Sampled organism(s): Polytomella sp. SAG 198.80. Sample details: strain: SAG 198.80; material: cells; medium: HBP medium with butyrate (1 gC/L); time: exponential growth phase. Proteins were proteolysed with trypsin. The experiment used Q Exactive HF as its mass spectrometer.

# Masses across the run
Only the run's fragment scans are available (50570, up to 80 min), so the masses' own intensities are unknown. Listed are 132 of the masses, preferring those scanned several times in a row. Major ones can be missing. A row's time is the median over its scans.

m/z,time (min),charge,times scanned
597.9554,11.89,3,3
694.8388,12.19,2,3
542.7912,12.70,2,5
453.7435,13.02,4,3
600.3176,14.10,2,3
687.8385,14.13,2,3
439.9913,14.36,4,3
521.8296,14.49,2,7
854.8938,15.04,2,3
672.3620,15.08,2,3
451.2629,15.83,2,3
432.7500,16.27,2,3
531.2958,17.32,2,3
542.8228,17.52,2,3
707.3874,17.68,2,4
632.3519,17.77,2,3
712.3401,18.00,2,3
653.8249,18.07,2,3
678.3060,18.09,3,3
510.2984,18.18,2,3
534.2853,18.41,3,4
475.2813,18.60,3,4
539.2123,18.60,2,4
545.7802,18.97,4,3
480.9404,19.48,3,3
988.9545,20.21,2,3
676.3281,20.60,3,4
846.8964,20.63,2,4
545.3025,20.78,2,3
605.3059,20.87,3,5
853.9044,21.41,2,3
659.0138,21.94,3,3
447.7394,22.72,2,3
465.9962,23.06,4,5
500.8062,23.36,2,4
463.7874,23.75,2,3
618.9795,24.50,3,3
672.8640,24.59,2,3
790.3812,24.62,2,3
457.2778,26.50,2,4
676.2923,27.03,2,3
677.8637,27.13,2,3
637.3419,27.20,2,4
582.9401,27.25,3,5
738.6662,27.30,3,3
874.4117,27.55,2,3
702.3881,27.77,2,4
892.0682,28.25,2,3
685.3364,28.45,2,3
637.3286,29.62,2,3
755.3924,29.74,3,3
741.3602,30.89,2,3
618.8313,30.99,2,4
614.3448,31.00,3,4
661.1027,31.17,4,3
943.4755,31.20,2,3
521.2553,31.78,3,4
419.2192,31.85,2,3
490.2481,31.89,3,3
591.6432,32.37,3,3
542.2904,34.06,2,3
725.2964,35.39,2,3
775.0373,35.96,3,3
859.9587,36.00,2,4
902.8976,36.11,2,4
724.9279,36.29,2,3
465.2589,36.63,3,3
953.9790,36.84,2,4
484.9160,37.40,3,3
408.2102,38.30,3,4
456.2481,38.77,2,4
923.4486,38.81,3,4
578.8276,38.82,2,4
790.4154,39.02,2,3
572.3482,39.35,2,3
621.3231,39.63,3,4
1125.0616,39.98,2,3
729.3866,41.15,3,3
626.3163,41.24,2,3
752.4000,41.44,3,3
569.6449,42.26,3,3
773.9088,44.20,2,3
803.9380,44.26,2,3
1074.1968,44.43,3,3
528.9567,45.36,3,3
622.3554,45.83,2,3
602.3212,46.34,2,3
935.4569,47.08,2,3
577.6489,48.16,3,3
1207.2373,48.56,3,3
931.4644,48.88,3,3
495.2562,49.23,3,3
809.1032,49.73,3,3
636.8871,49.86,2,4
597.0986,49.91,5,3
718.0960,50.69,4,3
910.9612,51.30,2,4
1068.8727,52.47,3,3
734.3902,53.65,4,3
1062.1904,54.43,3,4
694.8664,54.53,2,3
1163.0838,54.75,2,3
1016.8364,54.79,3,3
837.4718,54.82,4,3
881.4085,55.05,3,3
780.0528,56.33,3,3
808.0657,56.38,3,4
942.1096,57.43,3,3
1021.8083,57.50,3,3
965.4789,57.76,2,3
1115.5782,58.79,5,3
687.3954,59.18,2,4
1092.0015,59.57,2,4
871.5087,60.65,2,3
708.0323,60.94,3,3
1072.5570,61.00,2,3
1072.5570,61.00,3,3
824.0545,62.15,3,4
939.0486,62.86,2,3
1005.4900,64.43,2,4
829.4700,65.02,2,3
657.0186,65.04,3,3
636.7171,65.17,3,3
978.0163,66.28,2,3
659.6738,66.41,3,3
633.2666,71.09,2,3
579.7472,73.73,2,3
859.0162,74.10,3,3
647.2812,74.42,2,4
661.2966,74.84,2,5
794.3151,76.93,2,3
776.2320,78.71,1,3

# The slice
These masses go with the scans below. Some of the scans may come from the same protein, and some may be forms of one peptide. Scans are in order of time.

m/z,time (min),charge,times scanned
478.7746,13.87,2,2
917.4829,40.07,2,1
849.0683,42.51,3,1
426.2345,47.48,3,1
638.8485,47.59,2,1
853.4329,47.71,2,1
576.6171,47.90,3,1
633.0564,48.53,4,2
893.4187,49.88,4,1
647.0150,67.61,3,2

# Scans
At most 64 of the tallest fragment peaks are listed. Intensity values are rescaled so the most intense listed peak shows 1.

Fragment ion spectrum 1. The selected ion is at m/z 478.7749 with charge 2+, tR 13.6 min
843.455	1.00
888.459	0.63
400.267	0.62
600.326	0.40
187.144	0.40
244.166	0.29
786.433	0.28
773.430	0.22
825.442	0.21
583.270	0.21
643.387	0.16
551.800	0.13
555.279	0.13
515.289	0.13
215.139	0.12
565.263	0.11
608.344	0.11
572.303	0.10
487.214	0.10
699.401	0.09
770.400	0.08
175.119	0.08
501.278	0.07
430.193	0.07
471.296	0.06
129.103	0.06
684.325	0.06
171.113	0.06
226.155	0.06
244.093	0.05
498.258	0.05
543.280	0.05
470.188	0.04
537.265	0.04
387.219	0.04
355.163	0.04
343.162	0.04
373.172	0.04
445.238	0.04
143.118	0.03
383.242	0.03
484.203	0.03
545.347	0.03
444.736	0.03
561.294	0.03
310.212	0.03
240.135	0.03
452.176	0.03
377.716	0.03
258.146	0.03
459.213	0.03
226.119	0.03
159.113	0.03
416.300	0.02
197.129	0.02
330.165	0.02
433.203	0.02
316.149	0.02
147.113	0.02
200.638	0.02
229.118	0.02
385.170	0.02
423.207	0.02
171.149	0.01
Putative IDs:
1. IGSVENIPK - very high
From: Citrate synthase (PPAR00522_LOCUS16963, A0A7S0VEM7, Polytomella parva)
Identified fragments: y1-H2O 129.103; a2 143.118; y1 147.113; b2 171.113; y2-H2O 226.155; b3-H2O 240.135; y2 244.166; b3 258.146; int(SVE) 316.149; int(VEN) 343.162; int(GSVE) 373.172; int(SVEN) 430.193; y4 471.296; b6-NH3 583.270; y5 600.326; y6 699.401; y7 786.433; y8-H2O 825.442; y8 843.455

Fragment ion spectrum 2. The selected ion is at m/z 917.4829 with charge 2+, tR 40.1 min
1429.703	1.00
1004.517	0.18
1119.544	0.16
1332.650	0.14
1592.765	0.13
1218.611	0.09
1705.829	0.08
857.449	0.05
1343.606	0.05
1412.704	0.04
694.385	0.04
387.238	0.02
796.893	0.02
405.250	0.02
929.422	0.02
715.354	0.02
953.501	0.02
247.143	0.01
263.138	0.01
Putative IDs:
1. KLYPNVDFYSGLVYR - very high
From: Citrate synthase (PPAR00522_LOCUS16963, A0A7S0VEM7, Polytomella parva)
Identified fragments: int(VY) 263.138; b3-H2O 387.238; b3 405.250; y6 694.385; y12++ 715.354; y13++ 796.893; y7 857.449; y8 1004.517; y9 1119.544; y10 1218.611; y11 1332.650; y12 1429.703; y13 1592.765

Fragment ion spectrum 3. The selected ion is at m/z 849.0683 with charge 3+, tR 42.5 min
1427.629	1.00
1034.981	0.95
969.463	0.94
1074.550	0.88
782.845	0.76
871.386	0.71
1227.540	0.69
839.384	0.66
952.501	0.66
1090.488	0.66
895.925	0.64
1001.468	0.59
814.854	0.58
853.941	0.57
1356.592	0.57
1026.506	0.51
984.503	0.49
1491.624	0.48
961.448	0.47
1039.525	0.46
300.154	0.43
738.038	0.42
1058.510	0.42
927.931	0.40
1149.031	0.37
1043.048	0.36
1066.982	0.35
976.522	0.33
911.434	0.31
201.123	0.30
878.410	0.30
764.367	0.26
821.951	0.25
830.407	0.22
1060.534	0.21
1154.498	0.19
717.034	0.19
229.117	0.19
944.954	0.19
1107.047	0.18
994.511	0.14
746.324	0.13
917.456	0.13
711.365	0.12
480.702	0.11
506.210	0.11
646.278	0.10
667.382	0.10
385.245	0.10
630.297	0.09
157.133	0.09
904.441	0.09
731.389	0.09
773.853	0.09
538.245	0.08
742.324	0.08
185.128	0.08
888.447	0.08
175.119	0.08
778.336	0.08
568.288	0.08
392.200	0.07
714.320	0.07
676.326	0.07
Putative IDs:
1. ALDIMFILHAEHEM[Oxidation]NC[Carbamidomethyl]STAAVR - very high
From: Citrate synthase (PPAR00522_LOCUS16963, A0A7S0VEM7, Polytomella parva)
Identified fragments: a2 157.133; y1 175.119; b2 185.128; b3 300.154; int(IMF) 392.200; y11++ 646.278; y13-CH4SO++ 714.320; y13++ 746.324; y7 764.367; y14-CH4SO++ 782.845; y14++ 814.854; y15-CH4SO++ 839.384; y15++ 871.386; y8 878.410; y16-CH4SO++ 895.925; y16++ 927.931; y9-CH4SO 961.448; y17-CH4SO++ 969.463; y17++ 1001.468; y18-CH4SO++ 1034.981; y18++ 1066.982; y10-CH4SO 1090.488; y10 1154.498; y12-CH4SO 1356.592; y13-CH4SO 1427.629; y13 1491.624

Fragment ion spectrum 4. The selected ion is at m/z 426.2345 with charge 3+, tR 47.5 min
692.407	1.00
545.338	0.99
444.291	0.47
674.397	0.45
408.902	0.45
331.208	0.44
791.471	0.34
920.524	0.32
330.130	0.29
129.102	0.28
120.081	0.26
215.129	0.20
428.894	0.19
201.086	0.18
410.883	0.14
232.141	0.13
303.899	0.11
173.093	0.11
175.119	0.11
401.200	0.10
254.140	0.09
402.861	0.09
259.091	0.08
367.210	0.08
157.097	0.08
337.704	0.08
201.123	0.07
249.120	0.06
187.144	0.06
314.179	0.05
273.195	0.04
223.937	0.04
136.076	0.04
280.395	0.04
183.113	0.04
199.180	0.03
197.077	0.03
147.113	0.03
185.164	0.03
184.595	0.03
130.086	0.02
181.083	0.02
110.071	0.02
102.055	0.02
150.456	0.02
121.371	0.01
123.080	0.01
Putative IDs:
1. GVAEEVFTLVGR - very high
From: Citrate synthase (PPAR00522_LOCUS16963, A0A7S0VEM7, Polytomella parva)
Identified fragments: immonium E 102.055; immonium F 120.081; a2 129.102; b2 157.097; int(AE-CO) 173.093; y1 175.119; int(AE) 201.086; y2 232.141; int(FT) 249.120; int(EE) 259.091; y3-NH3 314.179; int(AEE) 330.130; y3 331.208; y6-H2O++ 337.704; y4 444.291; y5 545.338; y6-H2O 674.397; y6 692.407; y7 791.471; y8 920.524

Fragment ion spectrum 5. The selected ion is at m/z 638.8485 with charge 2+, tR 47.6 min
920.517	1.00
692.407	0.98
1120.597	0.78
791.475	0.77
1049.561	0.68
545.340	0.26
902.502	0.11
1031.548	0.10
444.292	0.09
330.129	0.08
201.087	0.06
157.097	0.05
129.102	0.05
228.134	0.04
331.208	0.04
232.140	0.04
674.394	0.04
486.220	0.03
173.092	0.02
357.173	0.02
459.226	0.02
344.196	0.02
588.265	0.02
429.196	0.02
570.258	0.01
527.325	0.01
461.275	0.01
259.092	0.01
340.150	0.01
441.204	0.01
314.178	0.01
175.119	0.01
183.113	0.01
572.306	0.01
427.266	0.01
Same neutral mass as scan 4, in a different charge state and at about the same time. The peaks in common include scan 4's y1, y2, y3, y4, y5, y6, y7 and y8.
Putative IDs:
1. GVAEEVFTLVGR - very high
From: Citrate synthase (PPAR00522_LOCUS16963, A0A7S0VEM7, Polytomella parva)
Identified fragments: a2 129.102; b2 157.097; int(AE-CO) 173.092; y1 175.119; int(AE) 201.087; b3 228.134; y2 232.140; int(EE) 259.092; y3-NH3 314.178; int(AEE) 330.129; y3 331.208; b4 357.173; y4-NH3 427.266; int(VAEE) 429.196; y4 444.292; int(VFTL) 461.275; b5 486.220; y5-H2O 527.325; y5 545.340; y6-H2O 674.394; y6 692.407; y7 791.475; y8-H2O 902.502; y8 920.517; y9-H2O 1031.548; y9 1049.561; y10 1120.597

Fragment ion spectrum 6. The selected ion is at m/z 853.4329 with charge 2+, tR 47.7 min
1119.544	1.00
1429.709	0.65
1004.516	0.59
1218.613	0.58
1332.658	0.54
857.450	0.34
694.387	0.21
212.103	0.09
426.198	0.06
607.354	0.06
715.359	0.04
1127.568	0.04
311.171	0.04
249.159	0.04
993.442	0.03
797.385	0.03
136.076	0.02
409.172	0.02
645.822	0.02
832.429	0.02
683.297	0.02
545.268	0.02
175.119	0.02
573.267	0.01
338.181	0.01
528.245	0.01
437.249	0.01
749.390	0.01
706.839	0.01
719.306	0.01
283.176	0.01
Compared with scan 2, this peptide measures about 128.10 Da lighter. Recurring here: scan 2's y6, y7, y8, y9, y10, y11, y12 and y12++.
Putative IDs:
1. LYPNVDFYSGLVYR - very high
From: Citrate synthase (PPAR00522_LOCUS16963, A0A7S0VEM7, Polytomella parva)
Identified fragments: immonium Y 136.076; y1 175.119; int(PN) 212.103; a2 249.159; int(PNV) 311.171; y2 338.181; int(PNVD) 426.198; y3 437.249; int(PNVDF) 573.267; y5 607.354; y6 694.387; y12-NH3++ 706.839; y12++ 715.359; y7 857.450; y8 1004.516; y9 1119.544; y10 1218.613; y11 1332.658; y12 1429.709

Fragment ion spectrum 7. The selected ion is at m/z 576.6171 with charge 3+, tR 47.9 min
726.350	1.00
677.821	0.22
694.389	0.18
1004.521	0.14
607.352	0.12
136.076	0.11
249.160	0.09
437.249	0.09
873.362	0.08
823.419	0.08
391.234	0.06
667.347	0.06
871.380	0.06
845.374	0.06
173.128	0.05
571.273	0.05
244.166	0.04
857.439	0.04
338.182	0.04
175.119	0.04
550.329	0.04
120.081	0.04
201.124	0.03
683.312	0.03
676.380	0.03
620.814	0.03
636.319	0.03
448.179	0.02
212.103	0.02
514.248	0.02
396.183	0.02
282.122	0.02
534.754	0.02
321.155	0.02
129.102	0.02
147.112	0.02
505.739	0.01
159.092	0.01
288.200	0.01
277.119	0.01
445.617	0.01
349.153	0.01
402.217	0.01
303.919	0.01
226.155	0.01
Relative to scan 6, this peptide measures about 21.98 Da heavier. Shared peaks include that scan's y1, y2, y3, y5, y6, y7 and y8. Shifted by that mass, divided by the ion's charge: that scan's y12++ to 726.350.
Putative IDs:
1. LYPNVDFYSGLVYR, carrying a sodium ion in place of a proton (+21.982 Da) at an undetermined site - high
From: Citrate synthase (PPAR00522_LOCUS16963, A0A7S0VEM7, Polytomella parva)
Identified fragments: immonium F 120.081; immonium Y 136.076; y1 175.119; int(PN) 212.103; a2 249.160; y2-NH3 321.155; y2 338.182; y3 437.249; int(PNVD[Cation:Na]) 448.179; y4 550.329; y9++ 571.273; y5 607.352; y6-H2O 676.380; y11++ 677.821; y6 694.389; y12++ 726.350; y7 857.439; b7 871.380; y8 1004.521

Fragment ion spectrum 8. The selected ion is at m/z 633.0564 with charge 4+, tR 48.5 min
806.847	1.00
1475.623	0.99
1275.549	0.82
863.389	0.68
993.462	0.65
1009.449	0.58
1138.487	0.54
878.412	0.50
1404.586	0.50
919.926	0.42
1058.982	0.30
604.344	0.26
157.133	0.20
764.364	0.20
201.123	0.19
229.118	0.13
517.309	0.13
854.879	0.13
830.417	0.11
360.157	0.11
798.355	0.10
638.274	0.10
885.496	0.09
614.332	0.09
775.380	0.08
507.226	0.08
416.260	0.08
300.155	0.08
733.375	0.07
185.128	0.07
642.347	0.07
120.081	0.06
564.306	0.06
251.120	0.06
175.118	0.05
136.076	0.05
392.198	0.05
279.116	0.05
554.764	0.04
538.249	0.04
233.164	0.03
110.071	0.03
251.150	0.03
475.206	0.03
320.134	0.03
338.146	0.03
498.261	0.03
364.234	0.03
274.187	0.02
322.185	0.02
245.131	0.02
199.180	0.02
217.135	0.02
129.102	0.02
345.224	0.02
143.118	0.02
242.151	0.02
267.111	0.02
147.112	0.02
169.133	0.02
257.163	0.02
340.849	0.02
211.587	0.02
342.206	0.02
Against scan 3, this peptide measures about 15.99 Da lighter. Recurring here: scan 3's b2, b3, y1, y7 and y8. Moved by the same mass, divided by the ion's charge: that scan's y10 to 1138.487, y11++ to 638.274, y13 to 1475.623, y14++ to 806.847, y15++ to 863.389.
Putative IDs:
1. ALDIMFILHAEHEMNC[Carbamidomethyl]STAAVR - very high
From: Citrate synthase (PPAR00522_LOCUS16963, A0A7S0VEM7, Polytomella parva)
Identified fragments: immonium H 110.071; immonium F 120.081; a2 157.133; y1 175.118; b2 185.128; int(LD-CO) 201.123; int(IM-CO) 217.135; int(LD) 229.118; int(IM) 245.131; int(MF-CO) 251.120; int(LH) 251.150; y2-NH3 257.163; y2 274.187; int(MF) 279.116; b3 300.155; int(HAE-H2O) 320.134; int(LHA) 322.185; int(HAE) 338.146; y3 345.224; int(DIM) 360.157; int(ILH) 364.234; int(IMF) 392.198; y4 416.260; int(HAEH) 475.206; int(DIMF) 507.226; y5 517.309; y6 604.344; y11++ 638.274; y7 764.364; y14++ 806.847; y15-NH3++ 854.879; y15++ 863.389; y8 878.412; y16++ 919.926; y17++ 993.462; y9 1009.449; y18++ 1058.982; y10 1138.487; y11 1275.549; y12 1404.586; y13 1475.623

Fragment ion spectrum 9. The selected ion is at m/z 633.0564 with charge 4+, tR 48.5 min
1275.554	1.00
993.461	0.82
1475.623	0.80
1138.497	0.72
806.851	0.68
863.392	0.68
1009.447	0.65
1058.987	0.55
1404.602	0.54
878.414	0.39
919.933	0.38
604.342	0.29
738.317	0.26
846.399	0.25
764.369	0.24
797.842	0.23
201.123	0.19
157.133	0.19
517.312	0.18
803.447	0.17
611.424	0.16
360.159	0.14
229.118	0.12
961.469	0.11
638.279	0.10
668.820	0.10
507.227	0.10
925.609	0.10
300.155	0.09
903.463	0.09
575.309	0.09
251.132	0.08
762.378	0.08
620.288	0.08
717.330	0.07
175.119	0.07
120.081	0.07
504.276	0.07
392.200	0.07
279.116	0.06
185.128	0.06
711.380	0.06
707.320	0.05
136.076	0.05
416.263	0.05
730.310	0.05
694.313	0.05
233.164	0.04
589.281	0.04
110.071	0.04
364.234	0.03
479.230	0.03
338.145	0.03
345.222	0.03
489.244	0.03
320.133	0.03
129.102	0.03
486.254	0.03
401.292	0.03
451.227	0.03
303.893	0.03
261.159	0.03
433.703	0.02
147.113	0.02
The same precursor as scan 8 and at about the same time. Recurring here: scan 8's y11++, y12, y13, y14++, y15++, y16++, y17++ and y18++.
Putative IDs:
1. ALDIMFILHAEHEMNC[Carbamidomethyl]STAAVR - very high
From: Citrate synthase (PPAR00522_LOCUS16963, A0A7S0VEM7, Polytomella parva)
Identified fragments: immonium H 110.071; immonium F 120.081; a2 157.133; y1 175.119; b2 185.128; int(LD-CO) 201.123; int(LD) 229.118; int(FI-CO) 233.164; int(FI) 261.159; int(MF) 279.116; b3 300.155; int(HAE-H2O) 320.133; int(HAE) 338.145; y3 345.222; int(DIM) 360.159; int(ILH) 364.234; int(IMF) 392.200; y4 416.263; int(LHAE) 451.227; int(DIMF) 507.227; y5 517.312; b15+++ 589.281; y6 604.342; y11++ 638.279; y13++ 738.317; y7 764.369; y14-H2O++ 797.842; y14++ 806.851; y15++ 863.392; y8 878.414; y16++ 919.933; y17++ 993.461; y9 1009.447; y18++ 1058.987; y10 1138.497; y11 1275.554; y12 1404.602; y13 1475.623

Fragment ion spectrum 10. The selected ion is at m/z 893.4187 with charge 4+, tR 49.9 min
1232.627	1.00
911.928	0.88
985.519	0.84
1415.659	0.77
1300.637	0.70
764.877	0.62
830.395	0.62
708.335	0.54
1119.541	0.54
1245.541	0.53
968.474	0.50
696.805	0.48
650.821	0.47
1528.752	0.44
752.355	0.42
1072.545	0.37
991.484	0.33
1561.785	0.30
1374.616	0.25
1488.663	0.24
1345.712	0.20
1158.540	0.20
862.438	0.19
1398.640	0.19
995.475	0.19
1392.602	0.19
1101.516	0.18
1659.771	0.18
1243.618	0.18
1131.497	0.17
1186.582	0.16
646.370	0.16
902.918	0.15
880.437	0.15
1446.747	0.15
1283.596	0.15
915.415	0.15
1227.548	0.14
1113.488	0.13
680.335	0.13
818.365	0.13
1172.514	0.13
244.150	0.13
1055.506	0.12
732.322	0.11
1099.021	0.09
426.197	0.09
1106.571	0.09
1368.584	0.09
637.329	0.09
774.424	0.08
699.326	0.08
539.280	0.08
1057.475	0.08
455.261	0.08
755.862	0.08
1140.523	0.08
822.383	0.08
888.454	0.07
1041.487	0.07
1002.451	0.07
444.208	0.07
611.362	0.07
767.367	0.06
Putative IDs:
1. TAAPPNQSLDYSENFLYMLDGGNSPNYRPNPK - very high
From: Citrate synthase (PPAR00522_LOCUS16963, A0A7S0VEM7, Polytomella parva)
Identified fragments: int(QSLD) 444.208; y4 455.261; y5 611.362; int(PPNQSL) 637.329; y12++ 650.821; b7 680.335; y13-H2O++ 699.326; y13++ 708.335; y14-H2O++ 755.862; y14++ 764.877; b8 767.367; y6 774.424; y15++ 830.395; b9-H2O 862.438; y7 888.454; y16-H2O++ 902.918; y16++ 911.928; y17++ 968.474; y8 985.519; b10 995.475; y9 1072.545; y19++ 1099.021; b11-H2O 1140.523; b11 1158.540; y10 1186.582; b12-H2O 1227.548; y11 1243.618; y12-NH3 1283.596; y12 1300.637; b13 1374.616; y13-NH3 1398.640; y13 1415.659; b14 1488.663; y14 1528.752; y15 1659.771

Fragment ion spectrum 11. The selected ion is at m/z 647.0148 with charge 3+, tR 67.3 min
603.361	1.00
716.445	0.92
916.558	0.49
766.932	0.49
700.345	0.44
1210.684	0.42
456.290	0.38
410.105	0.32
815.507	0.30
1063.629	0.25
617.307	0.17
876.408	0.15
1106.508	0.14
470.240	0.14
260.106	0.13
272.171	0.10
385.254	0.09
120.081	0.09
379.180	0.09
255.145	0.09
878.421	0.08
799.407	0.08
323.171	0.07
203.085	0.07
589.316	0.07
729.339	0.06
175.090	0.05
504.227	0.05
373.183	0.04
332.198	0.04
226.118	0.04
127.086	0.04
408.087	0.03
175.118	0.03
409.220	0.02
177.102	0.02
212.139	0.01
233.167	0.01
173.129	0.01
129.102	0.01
Putative IDs:
1. AMGFPPQFFTVLFAIPR - very high
From: Citrate synthase (PPAR00522_LOCUS16963, A0A7S0VEM7, Polytomella parva)
Identified fragments: immonium F 120.081; a2 175.090; y1 175.118; b2 203.085; int(PQ) 226.118; y2-NH3 255.145; b3 260.106; y2 272.171; int(PPQ) 323.171; int(LFA) 332.198; y3 385.254; y4 456.290; int(FPPQ) 470.240; b5 504.227; y5 603.361; int(PPQFF) 617.307; y6 716.445; b7 729.339; y13++ 766.932; y7 815.507; b8 876.408; y8 916.558; y9 1063.629; b10-H2O 1106.508; y10 1210.684

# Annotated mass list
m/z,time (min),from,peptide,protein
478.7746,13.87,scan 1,IGSVENIPK,Citrate synthase (A0A7S0VEM7)
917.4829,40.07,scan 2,KLYPNVDFYSGLVYR,Citrate synthase (A0A7S0VEM7)
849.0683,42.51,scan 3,ALDIMFILHAEHEM[Oxidation]NC[Carbamidomethyl]STAAVR,Citrate synthase (A0A7S0VEM7)
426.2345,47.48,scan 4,GVAEEVFTLVGR,Citrate synthase (A0A7S0VEM7)
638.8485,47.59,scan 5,GVAEEVFTLVGR,Citrate synthase (A0A7S0VEM7)
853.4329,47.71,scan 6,LYPNVDFYSGLVYR,Citrate synthase (A0A7S0VEM7)
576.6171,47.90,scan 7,"LYPNVDFYSGLVYR and a sodium ion in place of a proton (+21.982 Da), position not fixed by the fragments",Citrate synthase (A0A7S0VEM7)
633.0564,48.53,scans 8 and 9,ALDIMFILHAEHEMNC[Carbamidomethyl]STAAVR,Citrate synthase (A0A7S0VEM7)
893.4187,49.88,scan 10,TAAPPNQSLDYSENFLYMLDGGNSPNYRPNPK,Citrate synthase (A0A7S0VEM7)
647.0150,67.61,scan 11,AMGFPPQFFTVLFAIPR,Citrate synthase (A0A7S0VEM7)

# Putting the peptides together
- Scans 1, 2, 3, 4, 5, 6, 7, 8, 9, 10 and 11: 7 peptides of Citrate synthase (PPAR00522_LOCUS16963, A0A7S0VEM7, Polytomella parva). These scans cover residues 222-253, 257-278, 317-325, 357-368 and 392-423 of its 491 residues.